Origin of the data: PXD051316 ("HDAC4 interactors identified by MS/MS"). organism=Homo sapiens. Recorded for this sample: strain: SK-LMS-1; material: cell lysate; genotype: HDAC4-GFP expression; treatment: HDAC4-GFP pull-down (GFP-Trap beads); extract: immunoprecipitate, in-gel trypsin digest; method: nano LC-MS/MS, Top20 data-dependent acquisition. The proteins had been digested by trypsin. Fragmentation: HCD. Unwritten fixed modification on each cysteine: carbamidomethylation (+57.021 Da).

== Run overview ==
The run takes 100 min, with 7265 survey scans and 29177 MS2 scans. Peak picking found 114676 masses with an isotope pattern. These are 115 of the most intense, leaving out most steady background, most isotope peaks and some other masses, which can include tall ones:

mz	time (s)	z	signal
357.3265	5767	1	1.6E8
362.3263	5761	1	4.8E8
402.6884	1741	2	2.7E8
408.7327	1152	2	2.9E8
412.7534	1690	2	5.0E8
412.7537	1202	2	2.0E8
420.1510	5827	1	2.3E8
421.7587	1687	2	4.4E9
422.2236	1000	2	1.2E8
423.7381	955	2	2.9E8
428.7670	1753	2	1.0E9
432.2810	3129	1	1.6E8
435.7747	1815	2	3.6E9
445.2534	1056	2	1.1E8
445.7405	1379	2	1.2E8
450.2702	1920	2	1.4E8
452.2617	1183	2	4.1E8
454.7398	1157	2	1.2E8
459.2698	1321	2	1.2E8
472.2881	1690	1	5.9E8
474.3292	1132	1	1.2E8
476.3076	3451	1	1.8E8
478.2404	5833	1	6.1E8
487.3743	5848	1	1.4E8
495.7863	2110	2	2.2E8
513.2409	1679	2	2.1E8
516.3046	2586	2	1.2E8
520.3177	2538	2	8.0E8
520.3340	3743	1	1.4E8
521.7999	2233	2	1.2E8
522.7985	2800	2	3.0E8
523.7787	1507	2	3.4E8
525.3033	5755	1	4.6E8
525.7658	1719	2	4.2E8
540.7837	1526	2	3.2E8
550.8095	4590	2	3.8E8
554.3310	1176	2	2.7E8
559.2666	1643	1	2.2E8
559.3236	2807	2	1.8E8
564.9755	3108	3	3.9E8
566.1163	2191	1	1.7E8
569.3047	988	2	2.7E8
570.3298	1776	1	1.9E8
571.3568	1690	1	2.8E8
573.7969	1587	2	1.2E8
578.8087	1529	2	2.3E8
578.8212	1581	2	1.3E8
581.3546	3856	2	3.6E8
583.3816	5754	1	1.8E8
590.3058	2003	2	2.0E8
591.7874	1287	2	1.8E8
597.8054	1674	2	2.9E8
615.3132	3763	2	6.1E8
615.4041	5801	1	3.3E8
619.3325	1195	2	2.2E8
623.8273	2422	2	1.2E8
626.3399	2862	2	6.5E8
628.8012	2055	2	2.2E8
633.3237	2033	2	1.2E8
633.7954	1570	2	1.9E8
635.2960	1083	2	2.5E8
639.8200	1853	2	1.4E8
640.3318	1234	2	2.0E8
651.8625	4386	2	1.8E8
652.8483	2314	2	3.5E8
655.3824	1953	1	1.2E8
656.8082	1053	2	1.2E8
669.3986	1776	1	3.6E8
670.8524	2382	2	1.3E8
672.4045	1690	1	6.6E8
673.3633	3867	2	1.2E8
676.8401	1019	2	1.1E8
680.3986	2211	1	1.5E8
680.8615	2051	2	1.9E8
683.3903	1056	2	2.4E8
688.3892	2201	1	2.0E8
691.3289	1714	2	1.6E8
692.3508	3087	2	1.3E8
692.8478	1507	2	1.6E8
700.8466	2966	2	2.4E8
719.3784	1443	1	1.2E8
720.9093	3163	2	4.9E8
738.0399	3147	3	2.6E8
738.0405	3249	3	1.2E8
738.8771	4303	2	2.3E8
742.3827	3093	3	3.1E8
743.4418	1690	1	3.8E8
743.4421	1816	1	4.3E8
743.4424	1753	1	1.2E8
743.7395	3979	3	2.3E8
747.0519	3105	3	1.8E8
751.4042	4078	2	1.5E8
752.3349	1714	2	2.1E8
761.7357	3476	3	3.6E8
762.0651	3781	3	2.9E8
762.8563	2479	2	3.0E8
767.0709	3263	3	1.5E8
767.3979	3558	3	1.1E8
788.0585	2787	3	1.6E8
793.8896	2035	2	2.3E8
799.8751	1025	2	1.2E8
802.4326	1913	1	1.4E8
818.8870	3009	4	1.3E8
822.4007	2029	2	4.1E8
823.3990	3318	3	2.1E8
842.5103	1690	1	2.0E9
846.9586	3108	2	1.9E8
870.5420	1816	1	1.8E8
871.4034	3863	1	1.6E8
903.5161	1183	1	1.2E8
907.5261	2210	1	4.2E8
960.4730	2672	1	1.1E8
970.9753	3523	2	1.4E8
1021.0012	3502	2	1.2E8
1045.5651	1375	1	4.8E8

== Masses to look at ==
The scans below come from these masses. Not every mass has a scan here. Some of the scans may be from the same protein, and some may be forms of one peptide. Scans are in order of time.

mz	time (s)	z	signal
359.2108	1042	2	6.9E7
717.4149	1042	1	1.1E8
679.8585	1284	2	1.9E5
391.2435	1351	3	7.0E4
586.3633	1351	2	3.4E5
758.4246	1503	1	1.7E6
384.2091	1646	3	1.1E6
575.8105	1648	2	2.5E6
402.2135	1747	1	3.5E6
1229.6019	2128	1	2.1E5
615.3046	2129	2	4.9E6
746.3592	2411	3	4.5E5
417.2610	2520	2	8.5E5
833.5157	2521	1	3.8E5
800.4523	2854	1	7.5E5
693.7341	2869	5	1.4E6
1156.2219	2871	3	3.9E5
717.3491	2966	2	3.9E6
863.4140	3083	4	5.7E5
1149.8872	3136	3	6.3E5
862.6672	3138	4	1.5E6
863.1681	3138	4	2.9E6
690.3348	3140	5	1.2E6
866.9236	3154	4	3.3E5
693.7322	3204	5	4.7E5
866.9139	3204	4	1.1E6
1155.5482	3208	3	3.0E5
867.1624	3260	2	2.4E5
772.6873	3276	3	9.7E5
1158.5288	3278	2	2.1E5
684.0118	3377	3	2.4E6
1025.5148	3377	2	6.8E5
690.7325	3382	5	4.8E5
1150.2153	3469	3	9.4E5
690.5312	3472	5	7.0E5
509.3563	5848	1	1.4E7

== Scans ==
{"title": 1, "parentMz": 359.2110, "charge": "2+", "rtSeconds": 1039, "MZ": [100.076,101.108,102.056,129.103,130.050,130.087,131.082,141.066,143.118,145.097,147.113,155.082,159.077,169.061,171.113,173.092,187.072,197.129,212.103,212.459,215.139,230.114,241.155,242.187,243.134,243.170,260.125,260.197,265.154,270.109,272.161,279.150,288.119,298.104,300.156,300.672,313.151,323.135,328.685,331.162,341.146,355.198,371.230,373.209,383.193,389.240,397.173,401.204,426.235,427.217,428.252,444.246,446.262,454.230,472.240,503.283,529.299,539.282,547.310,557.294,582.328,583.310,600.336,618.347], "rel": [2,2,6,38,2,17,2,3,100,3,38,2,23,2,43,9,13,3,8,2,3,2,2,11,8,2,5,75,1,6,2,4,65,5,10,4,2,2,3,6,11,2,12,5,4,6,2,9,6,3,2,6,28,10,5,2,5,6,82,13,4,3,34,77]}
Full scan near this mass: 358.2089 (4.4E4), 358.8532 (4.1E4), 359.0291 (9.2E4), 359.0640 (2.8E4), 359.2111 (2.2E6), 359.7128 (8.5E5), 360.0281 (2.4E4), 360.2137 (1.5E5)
Ions assigned:
101.108  K immonium
102.056  E immonium
129.103  y1-H2O
130.087  y1-NH3
131.082  TG-CO internal
141.066  TG-H2O internal
143.118  a2
145.097  AT-CO internal
147.113  y1
155.082  AT-H2O internal
159.077  TG internal
169.061  GE-H2O internal
171.113  b2
173.092  AT internal
187.072  GE internal
212.103  ATG-H2O internal
215.139  EL-CO internal
230.114  ATG internal
242.187  y2-H2O
243.134  EL internal
243.170  y2-NH3
260.197  y2
265.154  y5-H2O++
270.109  TGE-H2O internal
272.161  b3
288.119  TGE internal
300.156  GEL internal
300.672  y6-H2O++
371.230  y3-H2O
389.240  y3
401.204  TGEL internal
428.252  y4-H2O
446.262  y4
529.299  y5-H2O
547.310  y5
600.336  y6-H2O
618.347  y6
Peptide: VATGELK
Certainty: 99%

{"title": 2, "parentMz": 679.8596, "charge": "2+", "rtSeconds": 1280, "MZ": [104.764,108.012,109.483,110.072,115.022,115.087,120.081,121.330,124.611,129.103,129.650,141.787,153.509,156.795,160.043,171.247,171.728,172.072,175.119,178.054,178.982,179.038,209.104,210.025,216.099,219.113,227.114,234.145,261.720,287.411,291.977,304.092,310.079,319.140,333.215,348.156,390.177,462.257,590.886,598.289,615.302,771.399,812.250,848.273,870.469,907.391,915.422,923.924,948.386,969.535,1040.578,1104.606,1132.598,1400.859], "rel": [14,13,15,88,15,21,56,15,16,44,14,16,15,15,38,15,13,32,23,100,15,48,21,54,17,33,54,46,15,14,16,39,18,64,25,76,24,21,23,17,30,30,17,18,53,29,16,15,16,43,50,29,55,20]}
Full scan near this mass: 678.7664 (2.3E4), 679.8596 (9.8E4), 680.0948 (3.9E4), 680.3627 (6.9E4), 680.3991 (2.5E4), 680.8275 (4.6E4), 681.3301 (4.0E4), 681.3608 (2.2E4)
Ions assigned:
110.072  H immonium
120.081  F immonium
172.072  b2
209.104  y2-H2O
227.114  y2
319.140  b3
390.177  b4
615.302  y6
771.399  y7
870.469  y8
969.535  y9
1040.578  y10
1104.606  a11
1132.598  b11
Peptide: NGFAVVRPPGHHA
Certainty: 99%

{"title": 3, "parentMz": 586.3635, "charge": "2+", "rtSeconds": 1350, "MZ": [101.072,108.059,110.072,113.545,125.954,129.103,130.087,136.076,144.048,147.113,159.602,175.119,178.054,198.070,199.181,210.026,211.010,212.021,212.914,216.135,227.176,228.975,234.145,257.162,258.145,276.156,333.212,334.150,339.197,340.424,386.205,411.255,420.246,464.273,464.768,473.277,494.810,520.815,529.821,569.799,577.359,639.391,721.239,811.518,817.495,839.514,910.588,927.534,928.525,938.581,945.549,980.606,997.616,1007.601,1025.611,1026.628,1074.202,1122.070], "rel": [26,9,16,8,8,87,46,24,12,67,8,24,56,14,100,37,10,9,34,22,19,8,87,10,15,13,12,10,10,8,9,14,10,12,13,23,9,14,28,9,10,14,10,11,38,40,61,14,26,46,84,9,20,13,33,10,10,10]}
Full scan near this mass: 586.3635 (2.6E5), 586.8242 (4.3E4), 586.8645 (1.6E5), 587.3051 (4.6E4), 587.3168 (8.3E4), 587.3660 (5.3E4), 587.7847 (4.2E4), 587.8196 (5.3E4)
Ions assigned:
101.072  Q immonium
129.103  y1-H2O
130.087  y1-NH3
147.113  y1
199.181  a2
216.135  y2-H2O
227.176  b2
234.145  y2
333.212  y3
411.255  b7-H2O++
420.246  y4
464.273  y8-H2O++
464.768  y8-NH3++
473.277  y8++
520.815  y9-H2O++
529.821  y9++
577.359  parent-H2O++
639.391  b5
811.518  a7
817.495  y7
839.514  b7
910.588  a8
927.534  y8-H2O
928.525  y8-NH3
938.581  b8
945.549  y8
997.616  a9
1007.601  b9-H2O
1025.611  b9
Peptide: LLQQRLSVSK
Certainty: 99%

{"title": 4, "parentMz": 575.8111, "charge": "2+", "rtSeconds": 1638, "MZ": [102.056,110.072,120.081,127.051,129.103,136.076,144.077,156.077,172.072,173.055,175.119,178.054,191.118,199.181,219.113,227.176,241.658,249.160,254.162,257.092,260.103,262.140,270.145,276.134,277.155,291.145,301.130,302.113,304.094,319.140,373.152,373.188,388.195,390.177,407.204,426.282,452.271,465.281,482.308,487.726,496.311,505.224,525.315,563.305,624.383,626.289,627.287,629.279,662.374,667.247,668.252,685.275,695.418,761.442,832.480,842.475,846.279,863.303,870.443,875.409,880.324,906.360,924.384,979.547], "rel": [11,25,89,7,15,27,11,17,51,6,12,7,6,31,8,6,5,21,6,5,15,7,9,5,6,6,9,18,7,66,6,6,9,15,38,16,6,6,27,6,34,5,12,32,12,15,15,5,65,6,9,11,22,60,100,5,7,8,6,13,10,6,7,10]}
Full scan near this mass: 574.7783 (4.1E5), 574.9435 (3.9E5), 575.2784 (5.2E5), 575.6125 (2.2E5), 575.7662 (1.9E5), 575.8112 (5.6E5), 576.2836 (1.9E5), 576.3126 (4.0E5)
Relative to scan 2, this peptide measures about 208.10 Da lighter. Recurring here: that scan's b2, b3 and b4. Shifted by that mass: that scan's y6 to 407.204 (y4 here), y7 to 563.305 (y5 here), y8 to 662.374 (y6 here), y9 to 761.442 (y7 here), y10 to 832.480 (y8 here).
Ions assigned:
110.072  H immonium
120.081  F immonium
144.077  a2
156.077  y1
172.072  b2
191.118  FA-CO internal
219.113  FA internal
254.162  RP internal
276.134  GFA internal
291.145  a3
301.130  b3-H2O
302.113  b3-NH3
319.140  b3
373.152  b4-NH3
390.177  b4
407.204  y4
426.282  AVVR internal
563.305  y5
662.374  y6
761.442  y7
832.480  y8
979.547  y9
Peptide: NGFAVVRPPGH
Certainty: 99%

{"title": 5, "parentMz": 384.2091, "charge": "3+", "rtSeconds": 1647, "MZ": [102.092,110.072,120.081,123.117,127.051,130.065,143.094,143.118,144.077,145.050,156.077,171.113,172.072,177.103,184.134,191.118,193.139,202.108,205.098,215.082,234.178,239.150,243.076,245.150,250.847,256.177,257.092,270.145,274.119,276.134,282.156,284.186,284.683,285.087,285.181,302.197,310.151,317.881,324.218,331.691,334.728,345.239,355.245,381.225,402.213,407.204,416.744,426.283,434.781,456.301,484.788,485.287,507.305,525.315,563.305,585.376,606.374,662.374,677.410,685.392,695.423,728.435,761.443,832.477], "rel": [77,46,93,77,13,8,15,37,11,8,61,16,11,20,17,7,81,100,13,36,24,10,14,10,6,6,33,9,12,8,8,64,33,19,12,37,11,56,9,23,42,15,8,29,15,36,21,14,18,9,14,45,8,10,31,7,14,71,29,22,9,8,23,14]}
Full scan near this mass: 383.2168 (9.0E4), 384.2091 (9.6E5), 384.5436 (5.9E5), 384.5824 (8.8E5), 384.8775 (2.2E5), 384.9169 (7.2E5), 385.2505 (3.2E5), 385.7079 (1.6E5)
Same neutral mass as scan 4, at another charge and at about the same time. Shared peaks include scan 4's b2, y1, y4, y5, y6, y7 and y8.
Ions assigned:
110.072  H immonium
120.081  F immonium
144.077  a2
156.077  y1
172.072  b2
276.134  GFA internal
282.156  y5++
310.151  y3
331.691  y6++
355.245  VVR internal
381.225  y7++
407.204  y4
416.744  y8++
426.283  AVVR internal
563.305  y5
662.374  y6
761.443  y7
832.477  y8
Peptide: NGFAVVRPPGH
Certainty: 99%

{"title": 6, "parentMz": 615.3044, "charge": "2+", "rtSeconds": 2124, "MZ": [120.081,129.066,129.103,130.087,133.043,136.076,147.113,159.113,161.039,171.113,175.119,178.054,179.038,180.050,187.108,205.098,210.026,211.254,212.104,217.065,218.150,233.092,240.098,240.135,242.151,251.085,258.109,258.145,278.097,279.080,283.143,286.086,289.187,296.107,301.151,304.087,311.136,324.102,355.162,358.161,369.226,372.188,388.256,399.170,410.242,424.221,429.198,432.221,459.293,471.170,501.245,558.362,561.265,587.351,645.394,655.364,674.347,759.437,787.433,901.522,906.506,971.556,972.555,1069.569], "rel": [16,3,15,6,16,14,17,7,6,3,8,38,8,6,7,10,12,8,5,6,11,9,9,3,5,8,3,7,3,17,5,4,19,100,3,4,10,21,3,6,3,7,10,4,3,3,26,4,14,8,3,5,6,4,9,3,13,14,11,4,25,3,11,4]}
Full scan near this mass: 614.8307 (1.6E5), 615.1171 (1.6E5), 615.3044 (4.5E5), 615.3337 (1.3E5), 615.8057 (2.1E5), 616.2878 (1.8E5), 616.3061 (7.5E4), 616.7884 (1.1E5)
Ions assigned:
120.081  F immonium
129.103  y1-H2O
130.087  y1-NH3
133.043  a1
136.076  Y immonium
147.113  y1
159.113  SV-CO internal
171.113  VA internal
187.108  SV internal
218.150  y2
240.135  SVA-H2O internal
242.151  AVA internal
258.145  SVA internal
283.143  NSV-H2O internal
289.187  y3
296.107  a2
301.151  NSV internal
324.102  b2
372.188  NSVA internal
388.256  y4
459.293  y5
471.170  b3
558.362  y6
645.394  y7
759.437  y8
906.506  y9
1069.569  y10
Peptide: CYFNSVAVAAK
Certainty: 99%

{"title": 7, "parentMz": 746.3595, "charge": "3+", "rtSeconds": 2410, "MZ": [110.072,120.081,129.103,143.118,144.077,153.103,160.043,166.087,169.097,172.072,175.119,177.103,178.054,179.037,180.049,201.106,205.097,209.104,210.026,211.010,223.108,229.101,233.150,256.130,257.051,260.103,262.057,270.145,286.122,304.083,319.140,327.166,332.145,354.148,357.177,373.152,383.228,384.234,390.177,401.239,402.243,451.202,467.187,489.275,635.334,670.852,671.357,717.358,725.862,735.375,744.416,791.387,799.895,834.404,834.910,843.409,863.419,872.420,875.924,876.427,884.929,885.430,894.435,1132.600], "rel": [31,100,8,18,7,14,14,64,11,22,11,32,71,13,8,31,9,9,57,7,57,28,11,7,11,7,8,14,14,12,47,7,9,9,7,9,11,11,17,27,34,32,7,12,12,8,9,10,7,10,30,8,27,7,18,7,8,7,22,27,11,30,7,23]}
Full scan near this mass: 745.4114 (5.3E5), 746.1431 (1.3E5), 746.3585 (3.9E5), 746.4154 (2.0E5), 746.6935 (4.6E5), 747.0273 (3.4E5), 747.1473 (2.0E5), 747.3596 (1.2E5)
Relative to scan 2, the neutral mass is about 878.35 Da heavier. Shared peaks include that scan's b2, b3, b4 and b11.
Ions assigned:
110.072  H immonium
120.081  F immonium
144.077  a2
166.087  y1
172.072  b2
201.106  PM-CO internal
205.097  y2-H2O
209.104  HA internal
223.108  y2
229.101  PM internal
286.122  PMG internal
319.140  b3
332.145  GHH internal
354.148  y3
373.152  b4-NH3
390.177  b4
451.202  y4
467.187  HAEE internal
489.275  b10-H2O++
635.334  b12++
670.852  b13++
671.357  b13++ M+1
735.375  b14++
744.416  b7
791.387  b15-NH3++
799.895  b15++
834.404  b16-H2O++
843.409  b16++
884.929  b17-H2O++
885.430  b17-NH3++
1132.600  b11
Peptide: NGFAVVRPPGHHAEESTPMGF
Certainty: 99%

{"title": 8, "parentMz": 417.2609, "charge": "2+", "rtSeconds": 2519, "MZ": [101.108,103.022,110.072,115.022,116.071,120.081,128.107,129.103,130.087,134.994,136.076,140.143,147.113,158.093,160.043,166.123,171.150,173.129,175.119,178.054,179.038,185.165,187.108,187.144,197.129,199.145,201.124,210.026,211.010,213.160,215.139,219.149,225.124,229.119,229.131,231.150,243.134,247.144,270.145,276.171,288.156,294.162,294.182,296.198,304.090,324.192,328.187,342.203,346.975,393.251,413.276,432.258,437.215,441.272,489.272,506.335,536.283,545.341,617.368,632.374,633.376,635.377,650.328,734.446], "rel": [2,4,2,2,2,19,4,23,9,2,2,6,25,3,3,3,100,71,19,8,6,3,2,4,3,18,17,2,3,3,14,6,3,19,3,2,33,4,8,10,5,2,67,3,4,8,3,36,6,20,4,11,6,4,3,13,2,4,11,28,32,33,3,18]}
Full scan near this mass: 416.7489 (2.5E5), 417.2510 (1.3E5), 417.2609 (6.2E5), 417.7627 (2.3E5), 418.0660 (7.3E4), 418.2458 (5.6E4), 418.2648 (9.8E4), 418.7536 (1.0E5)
Ions assigned:
101.108  K immonium
120.081  F immonium
129.103  y1-H2O
130.087  y1-NH3
147.113  y1
171.150  a2
185.165  LV-CO internal
199.145  b2
201.124  VE-CO internal
213.160  LV internal
215.139  EL-CO internal
219.149  VF-CO internal
225.124  EL-H2O internal
229.119  VE internal
243.134  EL internal
247.144  VF internal
276.171  y2-H2O
294.182  y2
324.192  VEL-H2O internal
328.187  b3
342.203  VEL internal
393.251  y3
413.276  a4
441.272  b4
489.272  ELVF internal
506.335  y4
617.368  y5-H2O
635.377  y5
734.446  y6
Peptide: VVELVFK
Certainty: 99%

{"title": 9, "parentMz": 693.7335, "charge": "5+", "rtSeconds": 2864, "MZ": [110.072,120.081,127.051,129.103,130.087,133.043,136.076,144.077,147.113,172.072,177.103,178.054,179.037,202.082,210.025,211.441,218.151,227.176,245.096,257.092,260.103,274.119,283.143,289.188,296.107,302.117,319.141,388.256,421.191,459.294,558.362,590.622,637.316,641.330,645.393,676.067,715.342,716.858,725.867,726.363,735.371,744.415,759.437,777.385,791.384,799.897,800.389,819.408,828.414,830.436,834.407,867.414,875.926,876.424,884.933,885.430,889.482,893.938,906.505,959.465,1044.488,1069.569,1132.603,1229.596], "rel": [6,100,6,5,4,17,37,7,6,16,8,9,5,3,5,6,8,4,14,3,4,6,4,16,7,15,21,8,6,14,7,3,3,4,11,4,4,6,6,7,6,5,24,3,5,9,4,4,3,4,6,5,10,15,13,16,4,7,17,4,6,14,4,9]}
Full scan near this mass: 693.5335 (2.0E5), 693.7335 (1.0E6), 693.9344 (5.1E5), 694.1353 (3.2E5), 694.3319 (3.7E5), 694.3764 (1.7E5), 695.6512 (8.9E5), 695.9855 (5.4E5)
Ions assigned:
110.072  H immonium
120.081  F immonium
129.103  y1-H2O
130.087  y1-NH3
133.043  C(cam) immonium
136.076  Y immonium
144.077  a2
147.113  y1
172.072  b2
202.082  NS internal
218.151  y2
245.096  PM(+15.99) internal
289.188  y3
302.117  b3-NH3
319.141  b3
388.256  y4
459.294  y5
558.362  y6
645.393  y7
726.363  b14-H2O++
735.371  b14++
744.415  b7
759.437  y8
791.384  b15-NH3++
799.897  b15++
834.407  b16-H2O++
884.933  b17-H2O++
885.430  b17-NH3++
889.482  y9-NH3
893.938  b17++
906.505  y9
1044.488  b20++
1069.569  y10
1132.603  b11
1229.596  y11
Peptide: NGFAVVRPPGHHAEESTPM(+15.99)GFCYFNSVAVAAK with an M+1 precursor
Certainty: 98%

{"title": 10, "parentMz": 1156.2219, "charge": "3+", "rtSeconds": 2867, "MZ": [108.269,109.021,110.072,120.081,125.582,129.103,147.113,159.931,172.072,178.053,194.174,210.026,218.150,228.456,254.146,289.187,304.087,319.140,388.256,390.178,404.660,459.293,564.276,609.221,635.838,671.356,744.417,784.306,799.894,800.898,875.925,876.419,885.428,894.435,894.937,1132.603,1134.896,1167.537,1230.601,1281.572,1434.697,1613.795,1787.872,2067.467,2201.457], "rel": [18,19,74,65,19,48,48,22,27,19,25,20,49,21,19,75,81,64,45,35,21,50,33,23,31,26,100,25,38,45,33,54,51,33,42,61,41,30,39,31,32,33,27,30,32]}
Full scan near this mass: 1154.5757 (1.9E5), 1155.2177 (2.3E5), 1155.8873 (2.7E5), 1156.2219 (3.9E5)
Ions assigned:
110.072  H immonium
120.081  F immonium
129.103  y1-H2O
147.113  y1
172.072  b2
218.150  y2
289.187  y3
319.140  b3
388.256  y4
390.178  b4
459.293  y5
609.221  PM(+15.99)GFC internal
744.417  b7
799.894  b15++
885.428  b17-NH3++
1132.603  b11
Peptide: NGFAVVRPPGHHAEESTPM(+15.99)GFCYFNSVAVAAK with an M+3 precursor
Certainty: 80%
Could also be: NGFAVVRPPGHHAEESTPM(+15.99)GFCYFN(+0.98)SVAVAAK with an M+2 precursor (5%)
The 1 Da shift has two readings: isotope or deamidation.

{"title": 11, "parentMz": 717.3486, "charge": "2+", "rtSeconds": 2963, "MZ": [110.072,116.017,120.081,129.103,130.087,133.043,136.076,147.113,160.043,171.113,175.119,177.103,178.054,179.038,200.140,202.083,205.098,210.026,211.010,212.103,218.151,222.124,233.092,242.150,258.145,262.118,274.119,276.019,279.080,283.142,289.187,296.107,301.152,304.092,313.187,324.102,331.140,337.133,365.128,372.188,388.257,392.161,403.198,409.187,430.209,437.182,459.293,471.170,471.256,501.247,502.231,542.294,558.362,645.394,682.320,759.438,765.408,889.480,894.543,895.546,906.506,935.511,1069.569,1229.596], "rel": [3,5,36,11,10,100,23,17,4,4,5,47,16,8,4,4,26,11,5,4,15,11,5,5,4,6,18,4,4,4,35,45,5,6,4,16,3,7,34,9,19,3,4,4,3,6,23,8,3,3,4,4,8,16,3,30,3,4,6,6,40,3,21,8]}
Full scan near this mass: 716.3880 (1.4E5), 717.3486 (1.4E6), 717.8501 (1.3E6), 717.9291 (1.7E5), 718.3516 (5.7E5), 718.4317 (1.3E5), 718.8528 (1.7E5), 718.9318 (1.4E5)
Compared with scan 6, the neutral mass is about 204.09 Da heavier. Recurring here: that scan's y3, y4, y5, y6, y7, y8, y9 and y10.
Ions assigned:
120.081  F immonium
129.103  y1-H2O
130.087  y1-NH3
133.043  C(cam) immonium
136.076  Y immonium
147.113  y1
171.113  VA internal
177.103  a2
200.140  y2-H2O
202.083  NS internal
205.098  b2
218.151  y2
242.150  AVA internal
258.145  SVA internal
262.118  FN internal
283.142  NSV-H2O internal
289.187  y3
296.107  CY-CO internal
301.152  NSV internal
313.187  AVAA internal
324.102  CY internal
337.133  a3
365.128  b3
372.188  NSVA internal
388.257  y4
459.293  y5
471.170  FCY internal
558.362  y6
645.394  y7
759.438  y8
889.480  y9-NH3
906.506  y9
1069.569  y10
1229.596  y11
Peptide: GFCYFNSVAVAAK
Certainty: 99%

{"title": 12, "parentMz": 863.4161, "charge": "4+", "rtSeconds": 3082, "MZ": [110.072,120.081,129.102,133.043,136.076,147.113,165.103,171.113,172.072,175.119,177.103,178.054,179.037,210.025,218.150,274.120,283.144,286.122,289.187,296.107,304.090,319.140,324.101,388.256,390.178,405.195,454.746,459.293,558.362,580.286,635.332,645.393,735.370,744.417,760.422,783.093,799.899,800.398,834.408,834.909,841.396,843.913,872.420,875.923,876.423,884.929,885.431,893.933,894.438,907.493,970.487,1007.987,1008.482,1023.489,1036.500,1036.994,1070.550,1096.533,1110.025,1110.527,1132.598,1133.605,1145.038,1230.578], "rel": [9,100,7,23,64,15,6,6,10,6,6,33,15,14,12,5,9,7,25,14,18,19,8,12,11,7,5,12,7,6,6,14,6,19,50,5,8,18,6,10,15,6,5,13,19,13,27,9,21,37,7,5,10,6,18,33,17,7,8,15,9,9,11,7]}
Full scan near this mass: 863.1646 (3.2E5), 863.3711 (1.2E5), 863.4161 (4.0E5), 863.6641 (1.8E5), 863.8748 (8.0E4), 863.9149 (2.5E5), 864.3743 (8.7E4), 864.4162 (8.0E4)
Ions assigned:
110.072  H immonium
120.081  F immonium
129.102  y1-H2O
133.043  C(cam) immonium
136.076  Y immonium
147.113  y1
171.113  AV internal
172.072  b2
218.150  y2
286.122  PMG internal
289.187  y3
296.107  CY-CO internal
319.140  b3
324.101  CY internal
388.256  y4
390.178  b4
459.293  y5
558.362  y6
635.332  b12++
645.393  y7
735.370  b14++
744.417  b7
760.422  y8
799.899  b15++
800.398  b15++ M+1
834.408  b16-H2O++
834.909  b16-NH3++
884.929  b17-H2O++
885.431  b17-NH3++
893.933  b17++
894.438  b17++ M+1
907.493  y9
1007.987  b19++
1008.482  b19++ M+1
1036.500  b20++
1036.994  b20++ M+1
1070.550  y10
1110.025  b21++
1110.527  b21++ M+1
1132.598  b11
1133.605  b11 M+1
1230.578  y11
Peptide: NGFAVVRPPGHHAEESTPMGFCYFN(+0.98)SVAVAAK with an M+2 precursor
Certainty: 90%

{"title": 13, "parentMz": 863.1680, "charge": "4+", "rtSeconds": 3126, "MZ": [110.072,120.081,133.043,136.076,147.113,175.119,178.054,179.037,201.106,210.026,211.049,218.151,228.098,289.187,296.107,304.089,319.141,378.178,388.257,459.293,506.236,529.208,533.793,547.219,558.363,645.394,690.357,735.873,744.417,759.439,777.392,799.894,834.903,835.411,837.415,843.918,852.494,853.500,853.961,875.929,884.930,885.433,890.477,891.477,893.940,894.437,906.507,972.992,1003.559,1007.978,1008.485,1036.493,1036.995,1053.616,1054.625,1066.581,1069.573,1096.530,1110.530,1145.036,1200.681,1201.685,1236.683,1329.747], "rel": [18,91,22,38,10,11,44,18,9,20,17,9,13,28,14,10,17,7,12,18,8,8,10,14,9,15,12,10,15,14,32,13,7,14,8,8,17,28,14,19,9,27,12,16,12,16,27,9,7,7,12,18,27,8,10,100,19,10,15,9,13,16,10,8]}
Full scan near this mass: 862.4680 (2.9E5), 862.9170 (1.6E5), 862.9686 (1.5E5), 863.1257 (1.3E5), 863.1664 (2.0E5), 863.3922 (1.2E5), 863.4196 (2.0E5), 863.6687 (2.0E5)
Ions assigned:
110.072  H immonium
120.081  F immonium
133.043  C(cam) immonium
136.076  Y immonium
147.113  y1
218.151  y2
289.187  y3
319.141  b3
388.257  y4
459.293  y5
558.363  y6
645.394  y7
744.417  b7
759.439  y8
799.894  b15++
834.903  b16-NH3++
835.411  b16-NH3++ M+1
884.930  b17-H2O++
885.433  b17-H2O++ M+1
893.940  b17++
894.437  b17++ M+1
906.507  y9
1007.978  b19++
1008.485  b19++ M+1
1036.493  b20++
1036.995  b20++ M+1
1069.573  y10
Peptide: NGFAVVRPPGHHAEESTPMGFCYFNSVAVAAK with an M+2 precursor
Certainty: 99%

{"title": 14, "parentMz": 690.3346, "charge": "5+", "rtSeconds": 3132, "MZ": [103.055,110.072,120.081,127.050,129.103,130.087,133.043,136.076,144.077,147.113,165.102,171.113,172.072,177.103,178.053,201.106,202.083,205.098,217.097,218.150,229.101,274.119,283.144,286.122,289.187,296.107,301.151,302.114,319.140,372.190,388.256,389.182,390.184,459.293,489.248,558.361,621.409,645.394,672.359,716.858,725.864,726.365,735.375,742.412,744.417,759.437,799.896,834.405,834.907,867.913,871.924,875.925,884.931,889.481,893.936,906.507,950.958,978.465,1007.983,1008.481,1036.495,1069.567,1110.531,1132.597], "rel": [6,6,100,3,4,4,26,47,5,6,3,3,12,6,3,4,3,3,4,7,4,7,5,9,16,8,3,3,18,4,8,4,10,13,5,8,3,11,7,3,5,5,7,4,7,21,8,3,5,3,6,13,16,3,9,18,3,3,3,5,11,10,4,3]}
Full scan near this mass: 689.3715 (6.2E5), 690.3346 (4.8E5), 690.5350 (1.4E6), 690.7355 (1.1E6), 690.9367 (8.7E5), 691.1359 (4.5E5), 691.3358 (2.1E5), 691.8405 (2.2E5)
Compared with scan 7, this peptide measures about 1210.58 Da heavier. The peaks in common include that scan's b2, b3, b7, b11, b14++ and b15++.
Ions assigned:
110.072  H immonium
120.081  F immonium
129.103  y1-H2O
130.087  y1-NH3
133.043  C(cam) immonium
136.076  Y immonium
144.077  a2
147.113  y1
171.113  AV internal
172.072  b2
177.103  GF-CO internal
201.106  PM-CO internal
202.083  NS internal
205.098  GF internal
218.150  y2
229.101  PM internal
286.122  PMG internal
289.187  y3
301.151  NSV internal
302.114  b3-NH3
319.140  b3
372.190  NSVA internal
388.256  y4
459.293  y5
489.248  b5
558.361  y6
645.394  y7
726.365  b14-H2O++
735.375  b14++
742.412  y8-NH3
744.417  b7
759.437  y8
799.896  b15++
834.405  b16-H2O++
834.907  b16-H2O++ M+1
884.931  b17-H2O++
889.481  y9-NH3
893.936  b17++
906.507  y9
1007.983  b19++
1008.481  b19++ M+1
1036.495  b20++
1069.567  y10
1132.597  b11
Peptide: NGFAVVRPPGHHAEESTPMGFCYFNSVAVAAK
Certainty: 99%

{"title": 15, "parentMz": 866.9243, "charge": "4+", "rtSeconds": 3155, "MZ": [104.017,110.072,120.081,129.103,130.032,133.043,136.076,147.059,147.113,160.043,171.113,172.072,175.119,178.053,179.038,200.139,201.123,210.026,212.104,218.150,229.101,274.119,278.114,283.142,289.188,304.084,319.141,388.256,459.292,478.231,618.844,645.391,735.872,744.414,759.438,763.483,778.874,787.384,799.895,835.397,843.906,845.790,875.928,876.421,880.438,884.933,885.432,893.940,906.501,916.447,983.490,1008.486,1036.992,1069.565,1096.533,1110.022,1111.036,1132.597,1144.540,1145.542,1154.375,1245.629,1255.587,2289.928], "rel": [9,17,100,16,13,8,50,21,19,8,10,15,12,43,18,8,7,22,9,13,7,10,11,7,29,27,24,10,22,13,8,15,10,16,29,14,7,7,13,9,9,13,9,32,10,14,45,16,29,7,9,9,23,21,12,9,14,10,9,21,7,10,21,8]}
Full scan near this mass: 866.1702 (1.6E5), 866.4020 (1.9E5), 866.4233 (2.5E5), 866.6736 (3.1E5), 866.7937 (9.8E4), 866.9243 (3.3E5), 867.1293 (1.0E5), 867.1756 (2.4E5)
Ions assigned:
110.072  H immonium
120.081  F immonium
129.103  y1-H2O
133.043  C(cam) immonium
136.076  Y immonium
147.113  y1
171.113  AV internal
172.072  b2
200.139  y2-H2O
201.123  y2-NH3
218.150  y2
289.188  y3
319.141  b3
388.256  y4
459.292  y5
645.391  y7
744.414  b7
759.438  y8
799.895  b15++
884.933  b17-H2O++
885.432  b17-NH3++
893.940  b17++
906.501  y9
1069.565  y10
1132.597  b11
Peptide: NGFAVVRPPGHHAEESTPM(+15.99)GFCYFNSVAVAAK with an M+1 precursor
Certainty: 90%

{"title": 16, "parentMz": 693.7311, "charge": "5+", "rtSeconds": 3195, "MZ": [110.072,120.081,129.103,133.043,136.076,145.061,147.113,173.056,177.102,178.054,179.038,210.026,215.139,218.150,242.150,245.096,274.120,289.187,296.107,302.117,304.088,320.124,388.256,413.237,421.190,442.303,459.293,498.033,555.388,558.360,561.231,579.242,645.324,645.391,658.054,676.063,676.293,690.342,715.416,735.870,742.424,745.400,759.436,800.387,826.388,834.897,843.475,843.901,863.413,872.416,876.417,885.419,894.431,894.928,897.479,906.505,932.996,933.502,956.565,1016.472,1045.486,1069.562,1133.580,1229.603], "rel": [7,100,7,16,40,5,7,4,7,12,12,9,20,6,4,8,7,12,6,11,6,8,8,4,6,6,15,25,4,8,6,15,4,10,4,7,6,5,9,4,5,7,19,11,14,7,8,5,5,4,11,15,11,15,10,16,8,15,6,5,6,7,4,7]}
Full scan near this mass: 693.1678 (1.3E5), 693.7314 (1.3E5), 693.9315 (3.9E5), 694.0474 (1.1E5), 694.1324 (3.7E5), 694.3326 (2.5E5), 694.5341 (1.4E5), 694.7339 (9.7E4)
Compared with scan 14, this peptide measures about 16.98 Da heavier. The peaks in common include that scan's y3, y4, y5, y6, y7, y8, y9 and y10. Moved by the same mass, divided by the ion's charge: scan 14's b19++ to 1016.472.
Ions assigned:
110.072  H immonium
120.081  F immonium
129.103  y1-H2O
133.043  C(cam) immonium
136.076  Y immonium
145.061  a2
147.113  y1
173.056  b2
218.150  y2
242.150  AVA internal
245.096  PM(+15.99) internal
289.187  y3
302.117  b3-H2O
320.124  b3
388.256  y4
459.293  y5
558.360  y6
645.391  y7
735.870  b14++
745.400  b7
759.436  y8
800.387  b15++
834.897  b16-H2O++
843.901  b16++
885.419  b17-H2O++
894.431  b17++
894.928  b17++ M+1
906.505  y9
1016.472  b19++
1069.562  y10
1133.580  b11
1229.603  y11
Peptide: N(+0.98)GFAVVRPPGHHAEESTPM(+15.99)GFCYFNSVAVAAK
Certainty: 95%

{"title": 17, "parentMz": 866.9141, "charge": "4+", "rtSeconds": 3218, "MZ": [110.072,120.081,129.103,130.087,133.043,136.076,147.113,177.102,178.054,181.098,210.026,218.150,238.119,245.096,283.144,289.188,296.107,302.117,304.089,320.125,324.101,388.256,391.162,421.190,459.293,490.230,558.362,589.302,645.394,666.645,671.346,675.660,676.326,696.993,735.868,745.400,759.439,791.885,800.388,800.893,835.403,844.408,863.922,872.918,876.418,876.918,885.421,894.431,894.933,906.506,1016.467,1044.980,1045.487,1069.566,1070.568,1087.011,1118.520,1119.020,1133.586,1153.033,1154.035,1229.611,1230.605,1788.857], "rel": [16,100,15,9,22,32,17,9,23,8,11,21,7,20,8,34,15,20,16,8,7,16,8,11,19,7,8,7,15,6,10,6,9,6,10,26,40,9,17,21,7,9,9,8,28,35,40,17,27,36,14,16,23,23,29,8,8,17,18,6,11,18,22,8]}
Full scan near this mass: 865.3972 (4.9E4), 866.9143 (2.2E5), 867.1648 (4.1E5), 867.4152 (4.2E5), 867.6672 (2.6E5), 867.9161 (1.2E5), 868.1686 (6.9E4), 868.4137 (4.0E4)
Same neutral mass as scan 16, in a different charge state and at about the same time. Recurring here: scan 16's y4, y5, y6, y7, y8, y9, y10 and y11.
Ions assigned:
110.072  H immonium
120.081  F immonium
129.103  y1-H2O
130.087  y1-NH3
133.043  C(cam) immonium
136.076  Y immonium
147.113  y1
218.150  y2
245.096  PM(+15.99) internal
289.188  y3
296.107  CY-CO internal
302.117  b3-H2O
320.125  b3
324.101  CY internal
388.256  y4
391.162  b4
459.293  y5
490.230  b5
558.362  y6
589.302  b6
645.394  y7
671.346  b13++
696.993  b20+++
735.868  b14++
745.400  b7
759.439  y8
800.388  b15++
800.893  b15++ M+1
885.421  b17-H2O++
894.431  b17++
894.933  b17++ M+1
906.506  y9
1016.467  b19++
1044.980  b20++
1045.487  b20++ M+1
1069.566  y10
1070.568  y10 M+1
1118.520  b21++
1119.020  b21++ M+1
1133.586  b11
1229.611  y11
1230.605  y11 M+1
Peptide: N(+0.98)GFAVVRPPGHHAEESTPM(+15.99)GFCYFNSVAVAAK
Certainty: 95%

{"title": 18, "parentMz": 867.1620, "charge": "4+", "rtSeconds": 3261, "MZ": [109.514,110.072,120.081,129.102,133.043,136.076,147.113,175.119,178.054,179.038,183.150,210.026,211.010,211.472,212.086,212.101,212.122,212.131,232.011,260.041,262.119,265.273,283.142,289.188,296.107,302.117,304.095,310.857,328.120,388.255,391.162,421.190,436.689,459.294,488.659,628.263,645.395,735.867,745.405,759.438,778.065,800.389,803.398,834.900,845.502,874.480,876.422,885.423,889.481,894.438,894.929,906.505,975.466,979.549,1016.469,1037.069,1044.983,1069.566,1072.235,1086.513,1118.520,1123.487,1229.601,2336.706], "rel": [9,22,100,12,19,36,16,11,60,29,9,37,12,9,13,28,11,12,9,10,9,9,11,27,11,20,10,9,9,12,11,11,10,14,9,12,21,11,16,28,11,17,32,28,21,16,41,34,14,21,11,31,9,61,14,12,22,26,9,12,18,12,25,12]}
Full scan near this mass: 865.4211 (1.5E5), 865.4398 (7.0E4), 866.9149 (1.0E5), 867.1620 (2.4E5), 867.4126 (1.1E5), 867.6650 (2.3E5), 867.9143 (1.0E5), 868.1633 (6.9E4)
Ions assigned:
110.072  H immonium
120.081  F immonium
129.102  y1-H2O
133.043  C(cam) immonium
136.076  Y immonium
147.113  y1
262.119  FN internal
289.188  y3
302.117  b3-H2O
388.255  y4
391.162  b4
459.294  y5
645.395  y7
735.867  b14++
745.405  b7
759.438  y8
800.389  b15++
834.900  b16-H2O++
885.423  b17-H2O++
889.481  y9-NH3
906.505  y9
1016.469  b19++
1044.983  b20++
1069.566  y10
1118.520  b21++
1229.601  y11
Peptide: N(+0.98)GFAVVRPPGHHAEESTPM(+15.99)GFCYFNSVAVAAK with an M+1 precursor
Certainty: 90%

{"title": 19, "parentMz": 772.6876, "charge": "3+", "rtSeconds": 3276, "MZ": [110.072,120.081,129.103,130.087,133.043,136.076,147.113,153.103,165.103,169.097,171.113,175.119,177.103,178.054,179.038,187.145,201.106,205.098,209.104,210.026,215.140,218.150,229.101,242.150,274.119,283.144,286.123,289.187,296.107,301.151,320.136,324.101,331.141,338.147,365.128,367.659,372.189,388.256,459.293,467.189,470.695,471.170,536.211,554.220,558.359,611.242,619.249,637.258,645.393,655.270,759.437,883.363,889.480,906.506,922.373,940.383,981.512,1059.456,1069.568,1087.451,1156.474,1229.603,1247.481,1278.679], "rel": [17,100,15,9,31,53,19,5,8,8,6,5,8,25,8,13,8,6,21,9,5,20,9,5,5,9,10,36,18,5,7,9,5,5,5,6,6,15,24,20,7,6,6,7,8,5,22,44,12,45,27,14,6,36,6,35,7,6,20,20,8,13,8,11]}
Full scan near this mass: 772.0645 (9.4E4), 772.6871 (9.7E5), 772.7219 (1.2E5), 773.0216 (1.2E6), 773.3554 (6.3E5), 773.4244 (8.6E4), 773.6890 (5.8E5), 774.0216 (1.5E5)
Compared with scan 11, this peptide measures about 882.36 Da heavier. Shared peaks include scan 11's y4, y5, y6, y7, y8, y9, y10 and y11. Shifted by that mass: that scan's b2 to 1087.451 (b10 here), b3 to 1247.481 (b11 here).
Ions assigned:
110.072  H immonium
120.081  F immonium
129.103  y1-H2O
130.087  y1-NH3
133.043  C(cam) immonium
136.076  Y immonium
147.113  y1
171.113  VA internal
177.103  GF-CO internal
201.106  PM-CO internal
205.098  GF internal
209.104  b2
218.150  y2
229.101  PM internal
242.150  AVA internal
286.123  PMG internal
289.187  y3
296.107  CY-CO internal
301.151  NSV internal
320.136  b3-H2O
324.101  CY internal
338.147  b3
365.128  GFC internal
367.659  b7-H2O++
372.189  NSVA internal
388.256  y4
459.293  y5
467.189  b4
470.695  b9++
471.170  FCY internal
536.211  b5-H2O
554.220  b5
558.359  y6
637.258  b6-H2O
645.393  y7
655.270  b6
759.437  y8
883.363  b8
889.480  y9-NH3
906.506  y9
922.373  b9-H2O
940.383  b9
1059.456  a10
1069.568  y10
1087.451  b10
1229.603  y11
1247.481  b11
Peptide: HAEESTPMGFCYFNSVAVAAK
Certainty: 99%

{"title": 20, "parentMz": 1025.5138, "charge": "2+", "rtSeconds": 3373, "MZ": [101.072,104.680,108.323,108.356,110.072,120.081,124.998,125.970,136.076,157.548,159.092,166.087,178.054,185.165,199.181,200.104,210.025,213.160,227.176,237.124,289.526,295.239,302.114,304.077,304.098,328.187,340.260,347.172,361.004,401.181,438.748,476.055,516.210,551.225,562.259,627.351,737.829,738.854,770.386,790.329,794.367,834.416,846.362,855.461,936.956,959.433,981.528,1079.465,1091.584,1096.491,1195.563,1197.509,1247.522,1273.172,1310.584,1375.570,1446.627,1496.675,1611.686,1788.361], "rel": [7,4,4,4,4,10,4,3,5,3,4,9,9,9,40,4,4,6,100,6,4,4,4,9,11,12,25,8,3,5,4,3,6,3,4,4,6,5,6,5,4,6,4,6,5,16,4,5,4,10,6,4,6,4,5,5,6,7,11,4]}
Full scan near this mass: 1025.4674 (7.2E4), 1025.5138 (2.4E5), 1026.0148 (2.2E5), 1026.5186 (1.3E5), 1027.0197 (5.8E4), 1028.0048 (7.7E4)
Ions assigned:
101.072  Q immonium
110.072  H immonium
120.081  F immonium
159.092  W immonium
166.087  y1
185.165  IV-CO internal
199.181  a2
200.104  QA internal
213.160  IV internal
227.176  b2
237.124  y2
302.114  DW internal
328.187  IVD internal
340.260  b3
347.172  y3-H2O
401.181  VDW internal
516.210  VDWD internal
770.386  b14-H2O++
834.416  b15-H2O++
855.461  b7
959.433  y9
1079.465  y10-NH3
1091.584  b9
1096.491  y10
1195.563  y11
1310.584  y12
1496.675  y13
1611.686  y14
Peptide: ILIVDWDVHHGNGTQQAF
Certainty: 99%

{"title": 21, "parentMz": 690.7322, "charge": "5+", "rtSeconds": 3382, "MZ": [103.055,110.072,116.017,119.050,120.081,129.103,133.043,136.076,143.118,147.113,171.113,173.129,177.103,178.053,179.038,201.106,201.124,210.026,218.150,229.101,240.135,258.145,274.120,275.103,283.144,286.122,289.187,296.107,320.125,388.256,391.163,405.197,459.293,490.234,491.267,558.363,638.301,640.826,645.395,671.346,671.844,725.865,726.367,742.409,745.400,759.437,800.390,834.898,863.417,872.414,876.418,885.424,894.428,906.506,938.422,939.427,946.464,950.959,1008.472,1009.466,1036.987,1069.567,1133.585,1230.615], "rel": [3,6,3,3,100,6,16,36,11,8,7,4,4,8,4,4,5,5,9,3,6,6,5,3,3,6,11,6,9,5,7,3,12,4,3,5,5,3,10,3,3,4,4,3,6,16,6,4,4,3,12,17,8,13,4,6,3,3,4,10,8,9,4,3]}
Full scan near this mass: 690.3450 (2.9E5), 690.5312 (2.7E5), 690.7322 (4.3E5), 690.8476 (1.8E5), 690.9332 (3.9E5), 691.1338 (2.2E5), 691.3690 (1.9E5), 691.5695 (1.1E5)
Ions assigned:
110.072  H immonium
120.081  F immonium
129.103  y1-H2O
133.043  C(cam) immonium
136.076  Y immonium
143.118  AV-CO internal
147.113  y1
171.113  AV internal
201.106  PM-CO internal
201.124  y2-NH3
218.150  y2
229.101  PM internal
240.135  SVA-H2O internal
258.145  SVA internal
286.122  PMG internal
289.187  y3
320.125  b3
388.256  y4
391.163  b4
459.293  y5
490.234  b5
558.363  y6
645.395  y7
671.346  b13++
671.844  b13++ M+1
742.409  y8-NH3
745.400  b7
759.437  y8
800.390  b15++
834.898  b16-H2O++
885.424  b17-H2O++
894.428  b17++
906.506  y9
1008.472  b19++
1036.987  b20++
1069.567  y10
1133.585  b11
Peptide: N(+0.98)GFAVVRPPGHHAEESTPMGFCYFNSVAVAAK with an M+1 precursor
Certainty: 90%

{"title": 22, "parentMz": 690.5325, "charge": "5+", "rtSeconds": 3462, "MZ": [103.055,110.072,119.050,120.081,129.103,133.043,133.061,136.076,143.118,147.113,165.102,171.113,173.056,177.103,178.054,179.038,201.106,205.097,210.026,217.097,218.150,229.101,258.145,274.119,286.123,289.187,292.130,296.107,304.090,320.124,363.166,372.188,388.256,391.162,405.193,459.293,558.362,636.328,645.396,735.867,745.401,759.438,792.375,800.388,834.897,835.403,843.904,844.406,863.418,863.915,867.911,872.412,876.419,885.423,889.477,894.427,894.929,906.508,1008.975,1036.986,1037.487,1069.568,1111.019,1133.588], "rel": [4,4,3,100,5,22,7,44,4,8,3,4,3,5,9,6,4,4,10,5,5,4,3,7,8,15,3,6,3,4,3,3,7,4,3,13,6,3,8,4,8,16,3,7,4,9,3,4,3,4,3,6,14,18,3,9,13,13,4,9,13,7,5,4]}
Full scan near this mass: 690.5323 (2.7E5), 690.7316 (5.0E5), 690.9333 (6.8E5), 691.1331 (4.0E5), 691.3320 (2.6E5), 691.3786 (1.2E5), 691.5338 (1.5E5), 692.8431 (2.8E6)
Relative to scan 14, the neutral mass is about 0.99 Da heavier. Recurring here: that scan's y3, y4, y5, y6, y7, y8, y9 and y10. Shifted by that mass, divided by the ion's charge: that scan's b2 to 173.056, b3 to 320.124, b7 to 745.401, b11 to 1133.588, b14++ to 735.867.
Ions assigned:
110.072  H immonium
120.081  F immonium
129.103  y1-H2O
133.043  C(cam) immonium
136.076  Y immonium
143.118  AV-CO internal
147.113  y1
171.113  AV internal
173.056  b2
177.103  GF-CO internal
201.106  PM-CO internal
205.097  GF internal
218.150  y2
229.101  PM internal
258.145  SVA internal
286.123  PMG internal
289.187  y3
292.130  a3
320.124  b3
363.166  a4
372.188  NSVA internal
388.256  y4
391.162  b4
459.293  y5
558.362  y6
645.396  y7
735.867  b14++
745.401  b7
759.438  y8
800.388  b15++
834.897  b16-H2O++
843.904  b16++
844.406  b16++ M+1
885.423  b17-H2O++
889.477  y9-NH3
894.427  b17++
894.929  b17++ M+1
906.508  y9
1036.986  b20++
1037.487  b20++ M+1
1069.568  y10
1133.588  b11
Peptide: N(+0.98)GFAVVRPPGHHAEESTPMGFCYFNSVAVAAK
Certainty: 98%

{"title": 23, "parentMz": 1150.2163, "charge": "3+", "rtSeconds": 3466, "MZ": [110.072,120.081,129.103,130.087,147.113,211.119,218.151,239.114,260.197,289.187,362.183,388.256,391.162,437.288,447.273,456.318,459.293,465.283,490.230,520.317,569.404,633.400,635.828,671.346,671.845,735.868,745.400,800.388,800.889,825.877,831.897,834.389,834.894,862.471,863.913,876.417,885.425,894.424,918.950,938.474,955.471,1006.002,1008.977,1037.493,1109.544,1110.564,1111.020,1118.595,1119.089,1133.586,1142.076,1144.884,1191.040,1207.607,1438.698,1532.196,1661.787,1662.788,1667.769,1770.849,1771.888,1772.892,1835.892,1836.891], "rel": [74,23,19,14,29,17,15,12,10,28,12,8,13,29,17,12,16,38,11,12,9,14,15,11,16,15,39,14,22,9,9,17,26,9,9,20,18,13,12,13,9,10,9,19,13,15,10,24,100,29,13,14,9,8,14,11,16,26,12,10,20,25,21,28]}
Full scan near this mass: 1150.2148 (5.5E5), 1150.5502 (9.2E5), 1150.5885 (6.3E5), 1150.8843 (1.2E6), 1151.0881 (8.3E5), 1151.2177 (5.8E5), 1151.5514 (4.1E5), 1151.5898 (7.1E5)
Same neutral mass as scan 22, in a different charge state and at about the same time. The peaks in common include that scan's b14++, b15++, b17++, y1, y2, y3, y4 and y5.
Ions assigned:
110.072  H immonium
120.081  F immonium
129.103  y1-H2O
130.087  y1-NH3
147.113  y1
218.151  y2
289.187  y3
388.256  y4
391.162  b4
459.293  y5
490.230  b5
635.828  b12++
671.346  b13++
671.845  b13++ M+1
735.868  b14++
745.400  b7
800.388  b15++
800.889  b15++ M+1
834.894  b16-H2O++
885.425  b17-H2O++
894.424  b17++
1133.586  b11
1661.787  y15
1662.788  y15 M+1
Peptide: N(+0.98)GFAVVRPPGHHAEESTPMGFCYFNSVAVAAK
Certainty: 85%

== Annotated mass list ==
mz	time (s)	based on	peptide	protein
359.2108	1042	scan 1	VATGELK	HDAC4
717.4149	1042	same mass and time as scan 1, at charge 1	VATGELK	HDAC4
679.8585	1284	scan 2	NGFAVVRPPGHHA	HDAC4 (or a close relative)
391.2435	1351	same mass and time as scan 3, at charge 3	LLQQRLSVSK	HDAC4
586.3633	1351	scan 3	LLQQRLSVSK	HDAC4
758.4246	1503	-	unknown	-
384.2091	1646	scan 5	NGFAVVRPPGH	HDAC4 (or a close relative)
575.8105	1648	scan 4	NGFAVVRPPGH	HDAC4 (or a close relative)
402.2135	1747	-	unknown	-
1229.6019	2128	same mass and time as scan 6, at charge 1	CYFNSVAVAAK	HDAC4
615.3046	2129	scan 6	CYFNSVAVAAK	HDAC4
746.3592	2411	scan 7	NGFAVVRPPGHHAEESTPMGF	HDAC4
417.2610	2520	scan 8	VVELVFK	HDAC4
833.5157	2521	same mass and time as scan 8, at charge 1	VVELVFK	HDAC4
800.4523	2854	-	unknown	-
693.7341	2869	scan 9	NGFAVVRPPGHHAEESTPM(+15.99)GFCYFNSVAVAAK with an M+1 precursor	HDAC4
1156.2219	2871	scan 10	NGFAVVRPPGHHAEESTPM(+15.99)GFCYFNSVAVAAK with an M+3 precursor (uncertain)	HDAC4
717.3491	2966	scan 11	GFCYFNSVAVAAK	HDAC4
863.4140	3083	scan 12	NGFAVVRPPGHHAEESTPMGFCYFN(+0.98)SVAVAAK with an M+2 precursor	HDAC4
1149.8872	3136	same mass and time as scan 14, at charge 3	NGFAVVRPPGHHAEESTPMGFCYFNSVAVAAK	HDAC4
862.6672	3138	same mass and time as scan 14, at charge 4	NGFAVVRPPGHHAEESTPMGFCYFNSVAVAAK	HDAC4
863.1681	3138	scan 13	NGFAVVRPPGHHAEESTPMGFCYFNSVAVAAK with an M+2 precursor	HDAC4
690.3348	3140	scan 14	NGFAVVRPPGHHAEESTPMGFCYFNSVAVAAK	HDAC4
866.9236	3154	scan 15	NGFAVVRPPGHHAEESTPM(+15.99)GFCYFNSVAVAAK with an M+1 precursor	HDAC4
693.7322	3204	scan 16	N(+0.98)GFAVVRPPGHHAEESTPM(+15.99)GFCYFNSVAVAAK	HDAC4
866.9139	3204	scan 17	N(+0.98)GFAVVRPPGHHAEESTPM(+15.99)GFCYFNSVAVAAK	HDAC4
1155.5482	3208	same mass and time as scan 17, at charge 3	N(+0.98)GFAVVRPPGHHAEESTPM(+15.99)GFCYFNSVAVAAK	HDAC4
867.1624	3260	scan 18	N(+0.98)GFAVVRPPGHHAEESTPM(+15.99)GFCYFNSVAVAAK with an M+1 precursor	HDAC4
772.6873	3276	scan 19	HAEESTPMGFCYFNSVAVAAK	HDAC4
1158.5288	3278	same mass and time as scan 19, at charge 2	HAEESTPMGFCYFNSVAVAAK	HDAC4
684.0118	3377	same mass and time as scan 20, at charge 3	ILIVDWDVHHGNGTQQAF	HDAC4
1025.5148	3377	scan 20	ILIVDWDVHHGNGTQQAF	HDAC4
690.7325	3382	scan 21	N(+0.98)GFAVVRPPGHHAEESTPMGFCYFNSVAVAAK with an M+1 precursor	HDAC4
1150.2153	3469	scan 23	N(+0.98)GFAVVRPPGHHAEESTPMGFCYFNSVAVAAK	HDAC4
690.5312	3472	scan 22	N(+0.98)GFAVVRPPGHHAEESTPMGFCYFNSVAVAAK	HDAC4
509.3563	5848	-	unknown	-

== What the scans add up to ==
- Scans 1, 2, 3, 4, 5, 6, 7, 8, 9, 10, 11, 12, 13, 14, 15, 16, 17, 18, 19, 20, 21, 22 and 23: 11 peptides of Histone deacetylase 4 (HDAC4, P56524). These scans cover residues 778-851 of its 1084 residues. 2 of the peptides could also come from a close relative.